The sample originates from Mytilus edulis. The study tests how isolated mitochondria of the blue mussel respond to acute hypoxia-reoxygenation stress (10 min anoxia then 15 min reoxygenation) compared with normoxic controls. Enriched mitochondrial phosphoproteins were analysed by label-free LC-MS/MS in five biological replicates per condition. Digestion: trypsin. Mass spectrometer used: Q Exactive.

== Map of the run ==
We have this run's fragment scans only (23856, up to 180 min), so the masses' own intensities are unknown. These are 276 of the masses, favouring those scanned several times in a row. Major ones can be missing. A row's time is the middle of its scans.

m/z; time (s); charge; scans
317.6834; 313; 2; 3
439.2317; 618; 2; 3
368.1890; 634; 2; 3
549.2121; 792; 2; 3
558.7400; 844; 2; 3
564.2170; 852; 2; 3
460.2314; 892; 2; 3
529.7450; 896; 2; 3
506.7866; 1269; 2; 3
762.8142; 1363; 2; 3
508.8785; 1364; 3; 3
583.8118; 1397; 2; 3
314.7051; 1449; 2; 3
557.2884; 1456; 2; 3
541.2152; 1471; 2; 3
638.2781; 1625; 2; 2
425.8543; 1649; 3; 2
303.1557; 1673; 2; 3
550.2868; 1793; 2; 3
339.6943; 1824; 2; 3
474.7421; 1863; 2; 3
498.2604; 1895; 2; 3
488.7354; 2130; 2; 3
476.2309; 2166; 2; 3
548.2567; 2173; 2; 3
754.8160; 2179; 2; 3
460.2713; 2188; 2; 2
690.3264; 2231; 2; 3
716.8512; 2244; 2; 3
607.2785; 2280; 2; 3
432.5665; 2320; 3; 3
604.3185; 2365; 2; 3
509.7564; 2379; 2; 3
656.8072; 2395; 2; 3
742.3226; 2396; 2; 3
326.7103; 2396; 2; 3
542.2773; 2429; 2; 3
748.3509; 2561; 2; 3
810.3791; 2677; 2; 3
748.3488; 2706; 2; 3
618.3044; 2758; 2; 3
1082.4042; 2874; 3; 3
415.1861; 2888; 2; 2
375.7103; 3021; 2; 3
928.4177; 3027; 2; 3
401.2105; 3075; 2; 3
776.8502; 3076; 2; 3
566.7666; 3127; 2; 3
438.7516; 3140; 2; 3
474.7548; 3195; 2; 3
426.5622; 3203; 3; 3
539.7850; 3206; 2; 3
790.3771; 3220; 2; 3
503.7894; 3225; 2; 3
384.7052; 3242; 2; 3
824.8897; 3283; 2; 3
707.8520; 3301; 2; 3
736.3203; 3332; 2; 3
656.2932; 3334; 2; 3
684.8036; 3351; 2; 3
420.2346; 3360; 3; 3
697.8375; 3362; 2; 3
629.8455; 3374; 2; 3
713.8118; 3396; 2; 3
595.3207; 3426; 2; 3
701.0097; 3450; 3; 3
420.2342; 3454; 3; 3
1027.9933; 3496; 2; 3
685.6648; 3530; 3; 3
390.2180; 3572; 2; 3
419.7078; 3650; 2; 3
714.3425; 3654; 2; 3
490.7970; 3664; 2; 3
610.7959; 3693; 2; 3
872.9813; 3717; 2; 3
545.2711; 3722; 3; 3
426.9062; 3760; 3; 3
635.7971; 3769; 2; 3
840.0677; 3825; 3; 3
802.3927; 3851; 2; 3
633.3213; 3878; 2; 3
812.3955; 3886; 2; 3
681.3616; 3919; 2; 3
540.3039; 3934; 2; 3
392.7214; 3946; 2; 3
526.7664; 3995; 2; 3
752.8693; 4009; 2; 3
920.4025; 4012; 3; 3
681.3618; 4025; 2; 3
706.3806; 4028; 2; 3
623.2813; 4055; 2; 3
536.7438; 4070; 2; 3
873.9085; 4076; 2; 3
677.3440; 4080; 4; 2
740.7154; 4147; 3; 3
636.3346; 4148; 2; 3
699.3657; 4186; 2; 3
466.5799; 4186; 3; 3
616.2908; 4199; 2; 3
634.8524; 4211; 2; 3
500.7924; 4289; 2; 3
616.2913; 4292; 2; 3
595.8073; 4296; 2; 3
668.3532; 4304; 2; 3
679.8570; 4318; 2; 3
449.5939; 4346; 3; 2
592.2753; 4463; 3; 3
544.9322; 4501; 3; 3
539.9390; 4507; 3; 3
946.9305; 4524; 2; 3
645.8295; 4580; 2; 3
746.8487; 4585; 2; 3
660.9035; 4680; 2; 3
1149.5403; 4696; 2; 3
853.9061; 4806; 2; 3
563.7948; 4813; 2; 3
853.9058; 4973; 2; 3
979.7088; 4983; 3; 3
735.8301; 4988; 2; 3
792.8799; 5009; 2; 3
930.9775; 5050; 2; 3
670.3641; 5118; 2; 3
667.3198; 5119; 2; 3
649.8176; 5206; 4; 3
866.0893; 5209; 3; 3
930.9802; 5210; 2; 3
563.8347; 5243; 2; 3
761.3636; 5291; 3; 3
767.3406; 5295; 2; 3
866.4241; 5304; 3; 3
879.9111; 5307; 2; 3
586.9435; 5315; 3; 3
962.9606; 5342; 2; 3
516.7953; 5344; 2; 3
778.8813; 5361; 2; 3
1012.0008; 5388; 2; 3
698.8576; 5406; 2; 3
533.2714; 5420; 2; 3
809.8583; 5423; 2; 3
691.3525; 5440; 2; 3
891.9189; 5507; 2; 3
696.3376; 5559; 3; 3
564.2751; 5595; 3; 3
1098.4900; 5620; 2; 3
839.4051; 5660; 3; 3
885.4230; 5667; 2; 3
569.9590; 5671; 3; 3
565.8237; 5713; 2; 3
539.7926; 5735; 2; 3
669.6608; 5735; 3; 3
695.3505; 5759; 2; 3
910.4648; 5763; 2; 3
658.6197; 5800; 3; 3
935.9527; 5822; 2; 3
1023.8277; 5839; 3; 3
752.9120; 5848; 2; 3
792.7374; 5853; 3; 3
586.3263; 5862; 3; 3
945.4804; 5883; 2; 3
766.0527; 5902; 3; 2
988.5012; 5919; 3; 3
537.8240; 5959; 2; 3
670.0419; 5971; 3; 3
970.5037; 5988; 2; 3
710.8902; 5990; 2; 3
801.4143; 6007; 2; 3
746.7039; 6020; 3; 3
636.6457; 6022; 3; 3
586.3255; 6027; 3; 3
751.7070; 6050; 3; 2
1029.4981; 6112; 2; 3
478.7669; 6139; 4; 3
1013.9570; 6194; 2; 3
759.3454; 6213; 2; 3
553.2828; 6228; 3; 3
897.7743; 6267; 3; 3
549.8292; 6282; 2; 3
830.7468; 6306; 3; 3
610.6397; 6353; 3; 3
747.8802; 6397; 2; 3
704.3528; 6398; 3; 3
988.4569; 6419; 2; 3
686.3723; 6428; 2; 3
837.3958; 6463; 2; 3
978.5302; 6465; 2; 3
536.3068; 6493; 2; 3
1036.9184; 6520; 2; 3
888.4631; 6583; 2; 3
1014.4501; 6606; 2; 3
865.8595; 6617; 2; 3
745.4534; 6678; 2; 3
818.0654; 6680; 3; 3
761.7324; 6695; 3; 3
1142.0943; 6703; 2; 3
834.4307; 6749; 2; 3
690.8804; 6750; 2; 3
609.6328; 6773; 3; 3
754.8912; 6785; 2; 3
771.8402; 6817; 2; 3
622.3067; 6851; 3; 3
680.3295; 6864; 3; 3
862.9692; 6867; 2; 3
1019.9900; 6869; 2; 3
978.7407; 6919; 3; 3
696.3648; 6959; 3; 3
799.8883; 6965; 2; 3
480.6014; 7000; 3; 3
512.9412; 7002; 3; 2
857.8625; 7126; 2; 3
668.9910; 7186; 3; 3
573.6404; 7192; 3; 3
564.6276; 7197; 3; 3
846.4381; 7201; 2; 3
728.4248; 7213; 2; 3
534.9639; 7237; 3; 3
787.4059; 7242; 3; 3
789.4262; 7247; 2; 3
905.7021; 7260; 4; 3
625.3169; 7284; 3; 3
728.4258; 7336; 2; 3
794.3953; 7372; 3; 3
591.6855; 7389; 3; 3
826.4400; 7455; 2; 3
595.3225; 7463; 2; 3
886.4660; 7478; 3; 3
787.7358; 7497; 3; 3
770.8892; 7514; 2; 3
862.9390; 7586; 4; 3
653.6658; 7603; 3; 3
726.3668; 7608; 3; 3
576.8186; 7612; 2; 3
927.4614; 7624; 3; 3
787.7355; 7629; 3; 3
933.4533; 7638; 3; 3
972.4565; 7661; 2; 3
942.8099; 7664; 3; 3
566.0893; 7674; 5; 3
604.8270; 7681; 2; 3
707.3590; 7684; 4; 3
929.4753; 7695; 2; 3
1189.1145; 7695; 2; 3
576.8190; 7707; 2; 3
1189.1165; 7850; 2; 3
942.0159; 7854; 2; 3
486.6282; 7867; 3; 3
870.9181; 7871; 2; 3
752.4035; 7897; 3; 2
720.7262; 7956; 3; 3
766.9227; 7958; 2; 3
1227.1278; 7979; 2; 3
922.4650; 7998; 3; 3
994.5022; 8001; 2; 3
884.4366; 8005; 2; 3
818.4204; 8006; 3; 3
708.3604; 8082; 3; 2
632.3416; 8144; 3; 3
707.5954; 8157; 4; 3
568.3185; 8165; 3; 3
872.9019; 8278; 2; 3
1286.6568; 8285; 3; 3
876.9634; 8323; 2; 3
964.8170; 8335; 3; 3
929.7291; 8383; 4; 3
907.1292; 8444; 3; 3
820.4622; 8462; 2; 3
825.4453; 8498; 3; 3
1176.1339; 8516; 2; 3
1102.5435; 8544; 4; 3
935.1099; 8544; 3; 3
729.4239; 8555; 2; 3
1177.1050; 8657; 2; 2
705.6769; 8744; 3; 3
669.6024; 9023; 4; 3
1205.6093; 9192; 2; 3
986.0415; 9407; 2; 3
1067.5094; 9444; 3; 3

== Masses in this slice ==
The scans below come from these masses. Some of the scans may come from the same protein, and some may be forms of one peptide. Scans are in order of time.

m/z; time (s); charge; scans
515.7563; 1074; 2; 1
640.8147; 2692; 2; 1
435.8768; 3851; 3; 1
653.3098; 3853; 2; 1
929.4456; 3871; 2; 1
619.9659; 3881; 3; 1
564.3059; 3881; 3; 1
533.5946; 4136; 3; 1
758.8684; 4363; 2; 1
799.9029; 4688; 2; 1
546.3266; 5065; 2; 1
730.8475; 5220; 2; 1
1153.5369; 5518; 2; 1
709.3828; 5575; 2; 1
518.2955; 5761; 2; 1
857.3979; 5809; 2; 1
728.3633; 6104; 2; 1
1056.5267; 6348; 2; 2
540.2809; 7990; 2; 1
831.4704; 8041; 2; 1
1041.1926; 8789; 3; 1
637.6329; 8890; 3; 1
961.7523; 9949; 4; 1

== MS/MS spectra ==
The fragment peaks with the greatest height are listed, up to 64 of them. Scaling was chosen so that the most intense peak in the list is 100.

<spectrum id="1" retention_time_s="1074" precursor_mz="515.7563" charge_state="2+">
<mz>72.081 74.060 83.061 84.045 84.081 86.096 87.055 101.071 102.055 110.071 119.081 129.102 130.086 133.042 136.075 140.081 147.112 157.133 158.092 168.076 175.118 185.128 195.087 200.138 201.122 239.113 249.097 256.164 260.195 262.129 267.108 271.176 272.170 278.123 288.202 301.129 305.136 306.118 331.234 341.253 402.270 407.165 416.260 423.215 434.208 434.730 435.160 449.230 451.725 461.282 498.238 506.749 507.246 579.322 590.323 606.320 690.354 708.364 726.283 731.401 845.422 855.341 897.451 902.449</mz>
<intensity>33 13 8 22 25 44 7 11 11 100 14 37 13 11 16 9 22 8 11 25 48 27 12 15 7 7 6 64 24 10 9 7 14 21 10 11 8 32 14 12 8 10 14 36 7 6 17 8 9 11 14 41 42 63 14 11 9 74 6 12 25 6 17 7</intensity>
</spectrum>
Ranking:
  QGHEYQIR - 0.99
Marked peaks: H immonium (110.071); y5+ (708.364); y4+ (579.322); y1+ (175.118); L/I immonium (86.096); parent-NH3++ (507.246); parent-H2O++ (506.749); y6++ (423.215); b3-NH3+ (306.118); b2-H2O+ (168.076); y6+ (845.422); E-H2O immonium (84.045); b4-NH3+ (435.160); Y immonium (136.075); y3+ (416.260); internal GH (195.087); a2+ (158.092); a1+ (101.071); E immonium (102.055); y2+ (288.202); internal HE (267.108); y7++ (451.725); y5-H2O+ (690.354); b3-H2O+ (305.136); y2-NH3+ (271.176); y7+ (902.449); internal HE-CO (239.113); internal HE-H2O (249.097); b6-NH3+ (726.283)

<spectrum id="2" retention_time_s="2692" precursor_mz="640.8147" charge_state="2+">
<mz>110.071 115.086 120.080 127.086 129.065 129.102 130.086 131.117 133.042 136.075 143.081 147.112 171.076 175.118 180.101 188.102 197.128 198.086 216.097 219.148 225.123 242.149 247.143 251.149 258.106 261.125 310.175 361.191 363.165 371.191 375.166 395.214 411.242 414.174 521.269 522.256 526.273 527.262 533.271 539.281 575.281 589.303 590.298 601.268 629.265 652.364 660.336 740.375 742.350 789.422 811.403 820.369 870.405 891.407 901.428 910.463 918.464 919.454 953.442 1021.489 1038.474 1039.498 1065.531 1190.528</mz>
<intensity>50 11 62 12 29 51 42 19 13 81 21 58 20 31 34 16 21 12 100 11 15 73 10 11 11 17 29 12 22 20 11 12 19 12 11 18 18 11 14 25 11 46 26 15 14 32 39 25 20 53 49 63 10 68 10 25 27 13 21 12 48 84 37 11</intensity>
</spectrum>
Ranking:
  TNFEHLQTYK - 0.99
Marked peaks: b2+ (216.097); Y immonium (136.075); F immonium (120.080); y1+ (147.112); y6+ (789.422); y1-H2O+ (129.102); H immonium (110.071); y1-NH3+ (130.086); y8+ (1065.531); y5+ (652.364); y2+ (310.175); y7+ (918.464); y4+ (539.281); b3+ (363.165); b8-H2O+ (953.442); b6+ (742.350); y4-NH3+ (522.256); a2+ (188.102); a5+ (601.268); y8++ (533.271); b5+ (629.265); b2-H2O+ (198.086); internal FEH (414.174); y6++ (395.214); internal FEHL (527.262); internal HL (251.149); y4-H2O+ (521.269); b7+ (870.405)
Probable second peptide in the scan: IQEVAVDDVHR/2 at m/z 640.83, with y1+ (175.118); b2+ (242.149); b3+ (371.191); y3+ (411.242); y4+ (526.273); y7+ (811.403)

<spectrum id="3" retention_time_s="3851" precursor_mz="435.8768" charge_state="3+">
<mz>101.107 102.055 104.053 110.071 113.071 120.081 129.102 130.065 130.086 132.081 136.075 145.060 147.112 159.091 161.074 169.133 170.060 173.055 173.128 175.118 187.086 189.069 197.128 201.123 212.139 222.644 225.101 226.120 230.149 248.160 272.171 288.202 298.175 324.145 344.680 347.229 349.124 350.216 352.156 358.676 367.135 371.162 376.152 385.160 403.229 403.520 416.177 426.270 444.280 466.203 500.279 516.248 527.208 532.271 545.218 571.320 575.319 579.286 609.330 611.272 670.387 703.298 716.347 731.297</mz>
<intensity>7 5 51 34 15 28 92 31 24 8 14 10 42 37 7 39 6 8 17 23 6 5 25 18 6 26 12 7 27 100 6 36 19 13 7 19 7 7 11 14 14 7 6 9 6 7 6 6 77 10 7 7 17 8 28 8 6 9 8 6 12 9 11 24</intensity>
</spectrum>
Ranking:
  DGDKEWMPVTK - 0.99
Marked peaks: y2+ (248.160); y1-H2O+ (129.102); y4+ (444.280); M immonium (104.053); y1+ (147.112); internal PV-CO (169.133); W immonium (159.091); b5+ (545.218); y2-H2O+ (230.149); y4++ (222.644); internal PV (197.128); y1-NH3+ (130.086); b6+ (731.297); y3+ (347.229); internal PVT (298.175); internal VT (201.123); b5-H2O+ (527.208); internal VT-CO (173.128); a2+ (145.060); a6+ (703.298); b2+ (173.055); K immonium (101.107); b4+ (416.177); y4-H2O+ (426.270); y5+ (575.319); E immonium (102.055)

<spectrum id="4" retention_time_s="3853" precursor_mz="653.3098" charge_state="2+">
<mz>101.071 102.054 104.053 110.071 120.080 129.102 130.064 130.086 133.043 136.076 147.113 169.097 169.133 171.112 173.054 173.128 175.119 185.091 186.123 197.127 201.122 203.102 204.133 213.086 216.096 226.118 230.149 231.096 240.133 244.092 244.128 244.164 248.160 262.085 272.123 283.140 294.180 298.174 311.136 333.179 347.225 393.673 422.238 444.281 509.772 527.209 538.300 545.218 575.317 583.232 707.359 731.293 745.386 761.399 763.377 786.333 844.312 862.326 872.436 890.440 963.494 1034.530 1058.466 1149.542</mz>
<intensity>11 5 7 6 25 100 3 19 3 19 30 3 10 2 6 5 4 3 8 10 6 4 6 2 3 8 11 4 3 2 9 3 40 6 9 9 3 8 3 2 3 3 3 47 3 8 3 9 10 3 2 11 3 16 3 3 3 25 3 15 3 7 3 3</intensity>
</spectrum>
Same neutral mass as scan 3, in a different charge state and at about the same time. Shared peaks include that scan's b2+, b5+, b6+, y1+, y2+, y3+, y4+ and y5+.
Ranking:
  DGDKEWMPVTK - 0.99
Marked peaks: y1-H2O+ (129.102); y4+ (444.281); y2+ (248.160); y1+ (147.113); b7+ (862.326); y1-NH3+ (130.086); y6+ (761.399); y7+ (890.440); y2-H2O+ (230.149); b6+ (731.293); internal PV-CO (169.133); internal PV (197.127); y5+ (575.317); b5+ (545.218); internal DK (244.128); b5-H2O+ (527.209); internal PVT (298.174); M immonium (104.053); b2+ (173.054); internal VT (201.122); E immonium (102.054); internal VT-CO (173.128); y3+ (347.225); b9+ (1058.466); y8++ (509.772); y7-H2O+ (872.436)

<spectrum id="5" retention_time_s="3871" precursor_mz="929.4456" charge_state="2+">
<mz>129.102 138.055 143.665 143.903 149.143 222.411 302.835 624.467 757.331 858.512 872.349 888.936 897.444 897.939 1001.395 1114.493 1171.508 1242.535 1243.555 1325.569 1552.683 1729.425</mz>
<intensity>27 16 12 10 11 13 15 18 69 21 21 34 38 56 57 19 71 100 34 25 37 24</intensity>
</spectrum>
Ranking:
  KLLNM[Oxidation]AGIEDC[Carbamidomethyl]YTSAR - 0.90
Marked peaks: y11+ (1242.535); y10+ (1171.508); y6+ (757.331); y8+ (1001.395); parent-CH4SO++ isotope (897.939); parent-CH4SO++ (897.444); y12-CH4SO+ (1325.569); y7+ (872.349); y9+ (1114.493)

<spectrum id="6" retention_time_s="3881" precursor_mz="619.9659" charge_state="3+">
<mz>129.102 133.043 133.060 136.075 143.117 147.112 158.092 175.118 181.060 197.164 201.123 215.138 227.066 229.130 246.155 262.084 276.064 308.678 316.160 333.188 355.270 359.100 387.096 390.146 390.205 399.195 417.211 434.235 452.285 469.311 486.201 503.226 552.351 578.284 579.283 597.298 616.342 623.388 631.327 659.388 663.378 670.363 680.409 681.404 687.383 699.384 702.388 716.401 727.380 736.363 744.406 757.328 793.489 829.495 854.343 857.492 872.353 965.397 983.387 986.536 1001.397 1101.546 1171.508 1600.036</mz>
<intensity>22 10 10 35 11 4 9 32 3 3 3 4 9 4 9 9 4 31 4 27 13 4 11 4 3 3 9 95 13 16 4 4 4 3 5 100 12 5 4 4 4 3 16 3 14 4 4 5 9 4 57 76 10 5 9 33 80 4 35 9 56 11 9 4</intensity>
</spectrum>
Same neutral mass as scan 5, at another charge and at about the same time. The peaks in common include scan 5's y6+, y7+, y8+ and y10+.
Ranking:
  KLLNM[Oxidation]AGIEDC[Carbamidomethyl]YTSAR - 0.99
Marked peaks: y5+ (597.298); y4+ (434.235); y7+ (872.353); y6+ (757.328); b7+ (744.406); y8+ (1001.397); y8-H2O+ (983.387); Y immonium (136.075); b8+ (857.492); y1+ (175.118); b5++ (308.678); y3+ (333.188); b4+ (469.311); b7-CH4SO+ (680.409); b6+ (687.383); b4-NH3+ (452.285); b3+ (355.270); b5+ (616.342); b10+ (1101.546); C(cam) immonium (133.043); b8-CH4SO+ (793.489); internal NM[Oxidation] (262.084); y10+ (1171.508); y2+ (246.155); y1-NH3+ (158.092); y4-NH3+ (417.211); b7-NH3+ (727.380); b9+ (986.536); y7-H2O+ (854.343); b6-CH4SO+ (623.388); y5-H2O+ (579.283); a8+ (829.495); y3-NH3+ (316.160); y2-NH3+ (229.130); internal DC[Carbamidomethyl] (276.064); internal NM[Oxidation]AG (390.146); b5-CH4SO+ (552.351); a6+ (659.388); b6-NH3+ (670.363)

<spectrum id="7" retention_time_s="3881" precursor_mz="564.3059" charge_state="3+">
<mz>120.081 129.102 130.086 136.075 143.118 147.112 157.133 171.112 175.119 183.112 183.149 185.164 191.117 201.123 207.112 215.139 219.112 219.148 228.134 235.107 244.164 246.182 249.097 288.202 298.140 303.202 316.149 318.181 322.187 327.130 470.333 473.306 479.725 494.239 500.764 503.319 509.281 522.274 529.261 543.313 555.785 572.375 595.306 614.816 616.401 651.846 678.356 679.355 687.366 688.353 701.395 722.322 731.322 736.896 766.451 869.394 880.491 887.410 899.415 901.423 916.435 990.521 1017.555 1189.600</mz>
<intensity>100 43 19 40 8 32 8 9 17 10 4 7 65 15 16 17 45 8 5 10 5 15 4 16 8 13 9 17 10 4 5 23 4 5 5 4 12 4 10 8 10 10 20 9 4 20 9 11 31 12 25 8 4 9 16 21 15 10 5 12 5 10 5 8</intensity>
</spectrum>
Ranking:
  AFVAIGDHNGHVGLGVK - 0.99
Marked peaks: F immonium (120.081); a2+ (191.117); b2+ (219.112); y1-H2O+ (129.102); y1+ (147.112); y14++ (687.366); y5+ (473.306); y12++ (595.306); y13++ (651.846); y1-NH3+ (130.086); b3+ (318.181); y8+ (766.451); y9+ (880.491); y2+ (246.182); y3+ (303.202); y10++ (509.281); y6+ (572.375); y15++ (736.896); internal VA (171.112); y14-H2O++ (678.356); internal VA-CO (143.118); y12+ (1189.600); y10+ (1017.555); y10-NH3++ (500.764); internal GLG (228.134)

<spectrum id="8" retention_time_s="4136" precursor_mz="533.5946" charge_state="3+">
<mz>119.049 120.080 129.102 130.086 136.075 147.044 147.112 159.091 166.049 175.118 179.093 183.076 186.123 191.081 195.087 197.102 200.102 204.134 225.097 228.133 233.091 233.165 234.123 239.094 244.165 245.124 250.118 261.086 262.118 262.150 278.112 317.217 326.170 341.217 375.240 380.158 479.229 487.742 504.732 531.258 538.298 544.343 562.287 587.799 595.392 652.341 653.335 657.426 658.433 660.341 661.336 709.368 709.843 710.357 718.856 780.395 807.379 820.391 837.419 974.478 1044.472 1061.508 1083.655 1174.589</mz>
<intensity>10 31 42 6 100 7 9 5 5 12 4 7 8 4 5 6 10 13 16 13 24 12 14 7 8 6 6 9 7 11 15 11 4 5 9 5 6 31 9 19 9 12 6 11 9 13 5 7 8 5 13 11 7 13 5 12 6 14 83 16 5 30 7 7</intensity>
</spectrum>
Ranking:
  YNFLSHGQNYISR - 0.99
Marked peaks: Y immonium (136.075); y7+ (837.419); y8++ (487.742); F immonium (120.080); y9+ (1061.508); y9++ (531.258); y8+ (974.478); internal SH (225.097); b2+ (278.112); internal NF-CO (234.123); y7-NH3+ (820.391); y5+ (652.341); y11++ (661.336); y6+ (780.395); y1+ (175.118); y10++ (587.799); y2+ (262.150); b2-NH3+ (261.086); y4+ (538.298); internal NF (262.118); y10+ (1174.589); y12-NH3++ (709.843); internal SH-CO (197.102); a2+ (250.118); y8-NH3++ (479.229); y2-NH3+ (245.124); internal HG (195.087)

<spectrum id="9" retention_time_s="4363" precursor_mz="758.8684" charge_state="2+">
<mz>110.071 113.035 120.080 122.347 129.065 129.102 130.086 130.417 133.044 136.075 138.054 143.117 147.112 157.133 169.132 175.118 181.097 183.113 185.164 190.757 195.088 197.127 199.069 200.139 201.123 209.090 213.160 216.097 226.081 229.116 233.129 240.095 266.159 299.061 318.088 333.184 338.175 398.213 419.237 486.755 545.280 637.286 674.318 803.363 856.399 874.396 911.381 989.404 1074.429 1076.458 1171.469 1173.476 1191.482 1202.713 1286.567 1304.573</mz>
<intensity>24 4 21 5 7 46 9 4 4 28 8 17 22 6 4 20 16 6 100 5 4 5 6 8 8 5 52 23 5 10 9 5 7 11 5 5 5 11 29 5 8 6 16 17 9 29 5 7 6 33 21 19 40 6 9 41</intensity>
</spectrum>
Ranking:
  LVLDSDAEEFGGHK - 0.99
Marked peaks: a2+ (185.164); b2+ (213.160); y1-H2O+ (129.102); y12+ (1304.573); y11+ (1191.482); y10+ (1076.458); y8+ (874.396); H immonium (110.071); y1+ (147.112); F immonium (120.080); y11-H2O+ (1173.476); y7+ (803.363); y6+ (674.318); y4+ (398.213); internal LD (229.116); y12-H2O+ (1286.567); y1-NH3+ (130.086); y8-H2O+ (856.399); y5+ (545.280); internal LD-CO (201.123); y2-H2O+ (266.159); internal GH (195.088)

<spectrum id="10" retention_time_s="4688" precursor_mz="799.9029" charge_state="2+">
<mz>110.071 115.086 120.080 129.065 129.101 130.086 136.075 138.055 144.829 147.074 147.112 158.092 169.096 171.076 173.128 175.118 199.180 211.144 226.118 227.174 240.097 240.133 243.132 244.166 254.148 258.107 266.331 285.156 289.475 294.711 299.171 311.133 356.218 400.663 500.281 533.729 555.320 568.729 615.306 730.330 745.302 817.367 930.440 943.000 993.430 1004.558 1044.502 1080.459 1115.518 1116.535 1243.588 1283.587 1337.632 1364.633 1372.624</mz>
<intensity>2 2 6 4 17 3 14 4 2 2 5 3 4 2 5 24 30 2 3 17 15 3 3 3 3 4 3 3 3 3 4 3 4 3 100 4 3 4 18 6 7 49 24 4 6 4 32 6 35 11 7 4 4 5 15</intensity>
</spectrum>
Ranking:
  LLEQANLSDDPVER - 0.99
Marked peaks: y4+ (500.281); y7+ (817.367); y10+ (1115.518); y9+ (1044.502); a2+ (199.180); y1+ (175.118); y8+ (930.440); y5+ (615.306); b2+ (227.174); y12+ (1372.624); internal EQ-H2O (240.097); y11+ (1243.588); y6+ (730.330); b3+ (356.218); internal EQ (258.107); internal ANL (299.171); b5+ (555.320); internal LE (243.132); y1-NH3+ (158.092)

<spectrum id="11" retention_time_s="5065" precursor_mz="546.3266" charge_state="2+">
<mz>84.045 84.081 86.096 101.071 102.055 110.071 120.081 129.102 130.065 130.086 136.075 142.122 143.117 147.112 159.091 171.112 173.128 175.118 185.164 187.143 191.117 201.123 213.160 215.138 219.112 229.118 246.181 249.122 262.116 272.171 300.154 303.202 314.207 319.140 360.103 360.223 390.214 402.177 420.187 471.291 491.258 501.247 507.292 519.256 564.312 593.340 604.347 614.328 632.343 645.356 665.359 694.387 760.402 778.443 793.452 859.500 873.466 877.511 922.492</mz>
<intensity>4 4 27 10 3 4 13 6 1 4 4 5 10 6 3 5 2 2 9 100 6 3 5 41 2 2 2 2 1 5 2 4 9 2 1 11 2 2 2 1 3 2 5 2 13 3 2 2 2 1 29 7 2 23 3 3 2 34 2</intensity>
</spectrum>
Ranking:
  TIVLTGFGGVK - 0.99
Marked peaks: a2+ (187.143); b2+ (215.138); y9+ (877.511); y7+ (665.359); L/I immonium (86.096); y8+ (778.443); F immonium (120.081); y6+ (564.312); y4+ (360.223); internal IV-CO (185.164); b3+ (314.207); y1-H2O+ (129.102); y1+ (147.112); internal IV (213.160); y5+ (507.292); y3+ (303.202); K-NH3 immonium (84.081); y1-NH3+ (130.086); y9-H2O+ (859.500); y2+ (246.181); internal GFGG (319.140); internal GFG (262.116)

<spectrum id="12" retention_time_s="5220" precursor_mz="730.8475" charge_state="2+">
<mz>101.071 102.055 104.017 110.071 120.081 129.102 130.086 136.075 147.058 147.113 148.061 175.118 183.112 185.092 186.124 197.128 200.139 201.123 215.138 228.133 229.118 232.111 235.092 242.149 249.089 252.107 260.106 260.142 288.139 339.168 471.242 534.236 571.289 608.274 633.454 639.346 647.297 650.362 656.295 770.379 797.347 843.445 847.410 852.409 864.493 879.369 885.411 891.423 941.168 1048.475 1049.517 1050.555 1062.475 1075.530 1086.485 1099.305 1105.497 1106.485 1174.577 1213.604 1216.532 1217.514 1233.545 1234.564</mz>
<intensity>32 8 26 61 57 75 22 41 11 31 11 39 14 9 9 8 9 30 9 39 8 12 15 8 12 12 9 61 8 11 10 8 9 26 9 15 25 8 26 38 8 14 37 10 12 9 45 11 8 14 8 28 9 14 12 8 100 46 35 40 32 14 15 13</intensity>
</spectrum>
Ranking:
  AGVQGYDMSTYIR - 0.99
Marked peaks: y9+ (1105.497); y7+ (885.411); Y immonium (136.075); b3+ (228.133); y1+ (175.118); y6+ (770.379); y10-NH3+ (1216.532); a2+ (101.071); y10-H2O++ (608.274); y5+ (639.346); y10+ (1233.545); y8+ (1048.475); b4-NH3+ (339.168); a3+ (200.139)

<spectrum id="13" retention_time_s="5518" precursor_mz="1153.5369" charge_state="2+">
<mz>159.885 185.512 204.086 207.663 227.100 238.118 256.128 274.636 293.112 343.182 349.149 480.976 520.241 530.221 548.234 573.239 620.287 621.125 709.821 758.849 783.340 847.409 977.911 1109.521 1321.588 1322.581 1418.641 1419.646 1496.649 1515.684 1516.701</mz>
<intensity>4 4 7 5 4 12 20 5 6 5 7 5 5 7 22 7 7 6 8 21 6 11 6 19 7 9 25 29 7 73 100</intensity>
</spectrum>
Ranking:
  IEPGTYEPPPDFDNISEEQK selected as M+1 - 0.90
Marked peaks: y13+ (1515.684); y12+ isotope (1419.646); y12+ (1418.641); internal PGTYE (548.234); internal PGT (256.128); y9+ (1109.521); internal PGT-H2O (238.118); y7+ (847.409); y11+ isotope (1322.581); y12++ (709.821); y11+ (1321.588); y5+ (620.287)

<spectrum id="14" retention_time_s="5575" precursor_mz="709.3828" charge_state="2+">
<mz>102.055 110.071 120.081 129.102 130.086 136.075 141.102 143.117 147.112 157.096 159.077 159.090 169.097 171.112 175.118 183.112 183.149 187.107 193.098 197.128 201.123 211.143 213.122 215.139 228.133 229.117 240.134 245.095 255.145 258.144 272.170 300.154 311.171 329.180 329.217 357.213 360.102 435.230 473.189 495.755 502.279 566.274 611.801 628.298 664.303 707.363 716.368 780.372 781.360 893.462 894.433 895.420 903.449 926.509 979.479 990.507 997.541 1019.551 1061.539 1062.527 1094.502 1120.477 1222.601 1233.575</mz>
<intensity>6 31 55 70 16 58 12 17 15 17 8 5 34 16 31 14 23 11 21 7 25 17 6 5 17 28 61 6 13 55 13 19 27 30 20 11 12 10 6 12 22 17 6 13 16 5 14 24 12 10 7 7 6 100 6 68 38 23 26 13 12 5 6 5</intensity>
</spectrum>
Ranking:
  VSAVAPIVDFM[Oxidation]PR - 0.90
Marked peaks: y8-CH4SO+ (926.509); y8+ (990.507); b3-H2O+ (240.134); b3+ (258.144); F immonium (120.081); y9-CH4SO+ (997.541); b2-H2O+ (169.097); y1+ (175.118); internal SAVA (329.180); y9+ (1061.539); y6+ (780.372); y4-CH4SO+ (502.279); a4+ (329.217); y4+ (566.274); y6-CH4SO+ (716.368); y2-NH3+ (255.145); y2+ (272.170); y8++ (495.755); b2+ (187.107); b4+ (357.213); y7+ (893.462)

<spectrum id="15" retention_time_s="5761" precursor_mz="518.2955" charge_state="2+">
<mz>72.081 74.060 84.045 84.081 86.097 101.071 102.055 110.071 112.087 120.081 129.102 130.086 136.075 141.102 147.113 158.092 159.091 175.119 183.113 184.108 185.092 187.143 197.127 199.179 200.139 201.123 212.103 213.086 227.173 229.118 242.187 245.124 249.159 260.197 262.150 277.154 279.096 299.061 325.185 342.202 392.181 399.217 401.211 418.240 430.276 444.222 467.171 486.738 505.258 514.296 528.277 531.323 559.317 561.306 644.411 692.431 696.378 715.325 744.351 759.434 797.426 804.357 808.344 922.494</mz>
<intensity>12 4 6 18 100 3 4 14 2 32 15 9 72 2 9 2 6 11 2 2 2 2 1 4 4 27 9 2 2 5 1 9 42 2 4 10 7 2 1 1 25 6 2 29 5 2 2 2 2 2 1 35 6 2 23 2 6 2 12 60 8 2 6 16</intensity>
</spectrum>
Ranking:
  LYDILGVSR - 0.99
Marked peaks: L/I immonium (86.097); Y immonium (136.075); y7+ (759.434); a2+ (249.159); y5+ (531.323); y4+ (418.240); internal DI-CO (201.123); b3+ (392.181); y6+ (644.411); y8+ (922.494); V immonium (72.081); y1+ (175.119); b2+ (277.154); y2-NH3+ (245.124); internal YD (279.096); internal DI (229.118); y2+ (262.150); internal IL-CO (199.179); R-NH3 immonium (112.087); y5-NH3+ (514.296); y1-NH3+ (158.092); internal IL (227.173); y4-NH3+ (401.211); internal DIL (342.202)

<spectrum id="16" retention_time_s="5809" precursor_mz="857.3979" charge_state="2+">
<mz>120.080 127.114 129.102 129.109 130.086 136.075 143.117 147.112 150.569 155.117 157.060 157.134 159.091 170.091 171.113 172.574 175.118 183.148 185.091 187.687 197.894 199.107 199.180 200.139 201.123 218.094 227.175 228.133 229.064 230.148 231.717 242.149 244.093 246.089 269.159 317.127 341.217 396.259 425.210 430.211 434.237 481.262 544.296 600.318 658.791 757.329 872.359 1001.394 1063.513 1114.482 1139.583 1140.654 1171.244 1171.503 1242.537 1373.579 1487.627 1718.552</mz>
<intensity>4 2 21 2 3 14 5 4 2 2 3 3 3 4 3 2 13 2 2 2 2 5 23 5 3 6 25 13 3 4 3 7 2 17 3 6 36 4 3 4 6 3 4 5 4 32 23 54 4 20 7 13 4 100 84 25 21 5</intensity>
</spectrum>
Compared with scan 6, the neutral mass is about 144.09 Da lighter. Recurring here: scan 6's y1+, y4+, y6+, y7+, y8+ and y10+. Shifted by that mass: scan 6's b7+ to 600.318 (b6+ here).
Ranking:
  LLNMAGIEDC[Carbamidomethyl]YTSAR - 0.99
Marked peaks: y10+ (1171.503); y11+ (1242.537); y8+ (1001.394); b3+ (341.217); y6+ (757.329); b2+ (227.175); y12+ (1373.579); y7+ (872.359); a2+ (199.180); y13+ (1487.627); y9+ (1114.482); internal NM (246.089); Y immonium (136.075); internal LN (228.133); y1+ (175.118); internal AGI (242.149); internal NM-CO (218.094); y4+ (434.237); internal NMA (317.127); b6+ (600.318); internal LN-CO (200.139); internal GI-CO (143.117); internal LNMA (430.211); internal GI (171.113)

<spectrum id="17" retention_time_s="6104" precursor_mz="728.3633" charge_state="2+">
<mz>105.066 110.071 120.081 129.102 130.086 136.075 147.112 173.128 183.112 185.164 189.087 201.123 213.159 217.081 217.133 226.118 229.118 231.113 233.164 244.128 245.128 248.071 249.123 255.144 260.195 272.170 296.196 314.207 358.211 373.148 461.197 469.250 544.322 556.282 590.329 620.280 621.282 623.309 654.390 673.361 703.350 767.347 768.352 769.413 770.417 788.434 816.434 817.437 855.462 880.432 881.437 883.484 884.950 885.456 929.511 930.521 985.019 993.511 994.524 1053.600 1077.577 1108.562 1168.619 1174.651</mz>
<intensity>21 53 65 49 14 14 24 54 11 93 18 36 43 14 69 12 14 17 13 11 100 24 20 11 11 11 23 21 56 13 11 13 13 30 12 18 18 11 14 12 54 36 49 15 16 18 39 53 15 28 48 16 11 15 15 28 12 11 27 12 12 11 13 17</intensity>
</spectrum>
Ranking: no peptide assigned

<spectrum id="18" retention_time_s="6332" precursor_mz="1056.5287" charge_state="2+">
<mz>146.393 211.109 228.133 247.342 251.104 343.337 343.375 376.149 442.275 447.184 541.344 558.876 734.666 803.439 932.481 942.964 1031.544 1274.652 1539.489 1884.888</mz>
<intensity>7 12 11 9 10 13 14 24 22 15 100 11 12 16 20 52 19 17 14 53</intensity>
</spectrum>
Ranking: none found

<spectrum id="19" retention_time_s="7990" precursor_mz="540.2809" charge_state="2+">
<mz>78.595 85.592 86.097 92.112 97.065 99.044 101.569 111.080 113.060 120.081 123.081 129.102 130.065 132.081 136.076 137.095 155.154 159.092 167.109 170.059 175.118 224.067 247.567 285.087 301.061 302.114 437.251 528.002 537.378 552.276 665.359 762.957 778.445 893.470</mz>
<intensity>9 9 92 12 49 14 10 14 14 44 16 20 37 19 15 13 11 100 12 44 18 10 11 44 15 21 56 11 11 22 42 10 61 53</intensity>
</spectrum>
Ranking:
  WDLLDYVR - 0.99
Marked peaks: W immonium (159.092); L/I immonium (86.097); y6+ (778.445); y3+ (437.251); y7+ (893.470); y5+ (665.359); y4+ (552.276); b2+ (302.114); y1+ (175.118); Y immonium (136.076)

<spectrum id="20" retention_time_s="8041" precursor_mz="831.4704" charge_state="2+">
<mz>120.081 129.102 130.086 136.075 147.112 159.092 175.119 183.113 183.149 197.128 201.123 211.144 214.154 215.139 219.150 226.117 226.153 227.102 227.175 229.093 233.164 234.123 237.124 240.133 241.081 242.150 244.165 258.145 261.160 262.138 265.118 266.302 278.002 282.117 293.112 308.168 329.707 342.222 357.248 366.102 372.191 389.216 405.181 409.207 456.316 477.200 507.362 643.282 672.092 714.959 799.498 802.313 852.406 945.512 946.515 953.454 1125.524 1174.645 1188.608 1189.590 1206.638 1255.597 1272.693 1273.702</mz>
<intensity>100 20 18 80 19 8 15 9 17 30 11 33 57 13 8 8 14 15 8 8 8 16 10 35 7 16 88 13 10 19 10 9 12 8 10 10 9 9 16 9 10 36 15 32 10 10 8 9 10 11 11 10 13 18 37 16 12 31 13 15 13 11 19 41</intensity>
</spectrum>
Ranking:
  QLFVNNFTELVLPK - 0.99
Marked peaks: F immonium (120.081); y2+ (244.165); a2+ (214.154); y11+ (1273.702); b3+ (389.216); internal LP (211.144); y10+ (1174.645); y1-H2O+ (129.102); y1+ (147.112); y1-NH3+ (130.086); internal LP-CO (183.149); b2+ (242.150); y3+ (357.248); b10-NH3+ (1189.590); y2-H2O+ (226.153); b10-H2O+ (1188.608); y7+ (799.498); y4+ (456.316); b3-NH3+ (372.191); internal LF (261.160); internal NN (229.093); internal LF-CO (233.164)

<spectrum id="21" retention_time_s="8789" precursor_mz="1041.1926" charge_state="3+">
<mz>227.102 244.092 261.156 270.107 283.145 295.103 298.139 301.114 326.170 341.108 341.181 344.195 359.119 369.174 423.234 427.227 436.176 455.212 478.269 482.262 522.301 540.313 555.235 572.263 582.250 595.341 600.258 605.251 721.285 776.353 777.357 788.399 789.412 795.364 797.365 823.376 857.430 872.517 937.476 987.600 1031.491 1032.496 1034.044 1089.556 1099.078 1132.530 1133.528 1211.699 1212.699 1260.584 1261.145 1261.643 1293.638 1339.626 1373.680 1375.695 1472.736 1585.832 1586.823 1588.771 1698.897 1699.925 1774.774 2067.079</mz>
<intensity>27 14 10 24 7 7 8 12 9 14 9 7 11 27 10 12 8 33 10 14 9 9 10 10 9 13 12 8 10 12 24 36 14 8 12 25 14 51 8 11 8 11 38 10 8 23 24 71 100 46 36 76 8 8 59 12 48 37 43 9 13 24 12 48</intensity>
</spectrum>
Ranking:
  GEGDQLPDIEPGDVIIVLQTQDHEVFTR selected as M+1 - 0.99
Marked peaks: y22++ isotope (1261.643); y11+ (1373.680); y12+ (1472.736); y18+ (2067.079); y10+ (1260.584); y13+ isotope (1586.823); y18++ (1034.044); y13+ (1585.832); y6+ (788.399); y22++ (1261.145); internal PDIE (455.212); internal PGDV (369.174); y9+ isotope (1133.528); internal PGD (270.107); y9+ (1132.530); internal PGDVI (482.262); b3+ (244.092); b4-H2O+ (341.108); internal PGDVII (595.341); y14+ (1698.897); internal GDQ (301.114); b6+ (600.258); y8+ isotope (1032.496); b4+ (359.119); a6+ (572.263); y19-H2O++ (1089.556); y3+ (423.234); b6-H2O+ (582.250); y4+ (522.301); y5++ (326.170); y8+ (1031.491)

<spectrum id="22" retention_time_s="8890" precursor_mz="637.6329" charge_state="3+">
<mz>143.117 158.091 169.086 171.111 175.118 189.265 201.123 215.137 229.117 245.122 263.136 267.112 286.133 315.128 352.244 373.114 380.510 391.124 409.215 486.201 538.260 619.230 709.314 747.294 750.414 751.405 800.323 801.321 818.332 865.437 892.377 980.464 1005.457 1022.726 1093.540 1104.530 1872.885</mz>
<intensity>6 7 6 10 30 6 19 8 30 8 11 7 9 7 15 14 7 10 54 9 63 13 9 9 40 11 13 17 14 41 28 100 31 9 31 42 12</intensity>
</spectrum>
Ranking:
  EC[Carbamidomethyl]TLDQALDDIVEFSR - 0.99
Marked peaks: y8+ (980.464); y4+ (538.260); y3+ (409.215); y7+ (865.437); y6+ (750.414); y9+ (1093.540); y1+ (175.118); internal LD (229.117); internal LD-CO (201.123); b7+ (818.332); b3-H2O+ (373.114); b7-H2O+ (800.323); b5+ (619.230); b3+ (391.124); b6+ (747.294); b4-H2O+ (486.201); y2-NH3+ (245.122); internal TL (215.137); y1-NH3+ (158.091); internal DQA (315.128)

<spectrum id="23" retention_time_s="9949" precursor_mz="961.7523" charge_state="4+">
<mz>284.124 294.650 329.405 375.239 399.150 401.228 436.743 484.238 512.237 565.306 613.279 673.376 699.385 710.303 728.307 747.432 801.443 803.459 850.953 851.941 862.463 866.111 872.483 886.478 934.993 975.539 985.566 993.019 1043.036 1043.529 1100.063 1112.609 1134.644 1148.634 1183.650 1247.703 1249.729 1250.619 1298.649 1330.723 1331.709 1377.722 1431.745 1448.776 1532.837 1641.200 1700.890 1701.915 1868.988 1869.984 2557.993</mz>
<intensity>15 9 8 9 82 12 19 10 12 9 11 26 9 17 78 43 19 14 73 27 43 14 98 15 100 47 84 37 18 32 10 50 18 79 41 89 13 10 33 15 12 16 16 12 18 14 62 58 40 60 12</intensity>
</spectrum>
Ranking: unassigned

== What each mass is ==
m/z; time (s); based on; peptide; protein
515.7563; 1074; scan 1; QGHEYQIR; GPR158/179 extracellular domain-containing protein (A0A8S3UBG0)
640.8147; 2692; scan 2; TNFEHLQTYK; GPR158/179 extracellular domain-containing protein (A0A8S3UBG0)
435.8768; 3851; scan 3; DGDKEWMPVTK; Small ribosomal subunit protein uS5 (A0A8S3TRQ2)
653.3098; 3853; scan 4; DGDKEWMPVTK; Small ribosomal subunit protein uS5 (A0A8S3TRQ2)
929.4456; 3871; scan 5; KLLNM[Oxidation]AGIEDC[Carbamidomethyl]YTSAR; Small ribosomal subunit protein uS5 (A0A8S3TRQ2)
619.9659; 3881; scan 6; KLLNM[Oxidation]AGIEDC[Carbamidomethyl]YTSAR; Small ribosomal subunit protein uS5 (A0A8S3TRQ2)
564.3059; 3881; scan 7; AFVAIGDHNGHVGLGVK; Small ribosomal subunit protein uS5 (A0A8S3TRQ2)
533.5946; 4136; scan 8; YNFLSHGQNYISR; 1,4-alpha-glucan branching enzyme (A0A8S3RKR2)
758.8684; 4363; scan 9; LVLDSDAEEFGGHK; 1,4-alpha-glucan branching enzyme (A0A8S3RKR2)
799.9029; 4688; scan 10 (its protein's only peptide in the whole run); LLEQANLSDDPVER; Oxysterol-binding protein (A0A8S3U885) (rests on one peptide)
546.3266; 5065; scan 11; TIVLTGFGGVK; Synaptic vesicle membrane protein VAT-1,Synaptic vesicle membrane protein VAT-1 homolog-like,Synaptic vesicle membrane protein VAT-1 homolog (A0A8S3QJV3)
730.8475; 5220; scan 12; AGVQGYDMSTYIR; PICALM (A0A8S3U662)
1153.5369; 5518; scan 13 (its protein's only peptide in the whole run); IEPGTYEPPPDFDNISEEQK selected as M+1; HIG1 domain-containing protein (A0A8S3QF66) (rests on one peptide)
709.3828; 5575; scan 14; VSAVAPIVDFM[Oxidation]PR; GPR158/179 extracellular domain-containing protein (A0A8S3UBG0)
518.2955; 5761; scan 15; LYDILGVSR; DNAJA2 (A0A8S3RRR5)
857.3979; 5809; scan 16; LLNMAGIEDC[Carbamidomethyl]YTSAR; Small ribosomal subunit protein uS5 (A0A8S3TRQ2)
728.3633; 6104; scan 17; unknown; -
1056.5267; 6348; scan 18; unknown; -
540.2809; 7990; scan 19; WDLLDYVR; Anoctamin (A0A8S3U3Q4)
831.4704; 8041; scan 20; QLFVNNFTELVLPK; Anoctamin (A0A8S3U3Q4)
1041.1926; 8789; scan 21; GEGDQLPDIEPGDVIIVLQTQDHEVFTR selected as M+1; DNAJA2 (A0A8S3RRR5)
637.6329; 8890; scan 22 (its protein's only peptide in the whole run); EC[Carbamidomethyl]TLDQALDDIVEFSR; Uncharacterized protein (A0A8S3SI03) (rests on one peptide)
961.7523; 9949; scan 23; unknown; -

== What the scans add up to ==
- Scans 1, 2 and 14: 3 peptides of GPR158/179 extracellular domain-containing protein (MEDL_55765, A0A8S3UBG0). These scans cover residues 263-275, 647-656 and 784-791 of its 850 residues.
- Scans 3, 4, 5, 6, 7 and 16: 4 peptides of Small ribosomal subunit protein uS5 (MEDL_48894, A0A8S3TRQ2). These scans cover residues 52-62, 123-139 and 209-224 of its 240 residues.
- Scans 8 and 9: 2 peptides of 1,4-alpha-glucan branching enzyme (MEDL_23370, A0A8S3RKR2). These scans cover residues 582-594 and 637-650 of its 688 residues.
- Scans 15 and 21: 2 peptides of DNAJA2 (MEDL_25368, A0A8S3RRR5). These scans cover residues 6-14 and 238-265 of its 414 residues.
- Scans 19 and 20: 2 peptides of Anoctamin (MEDL_52992, A0A8S3U3Q4). These scans cover residues 425-432 and 644-657 of its 959 residues.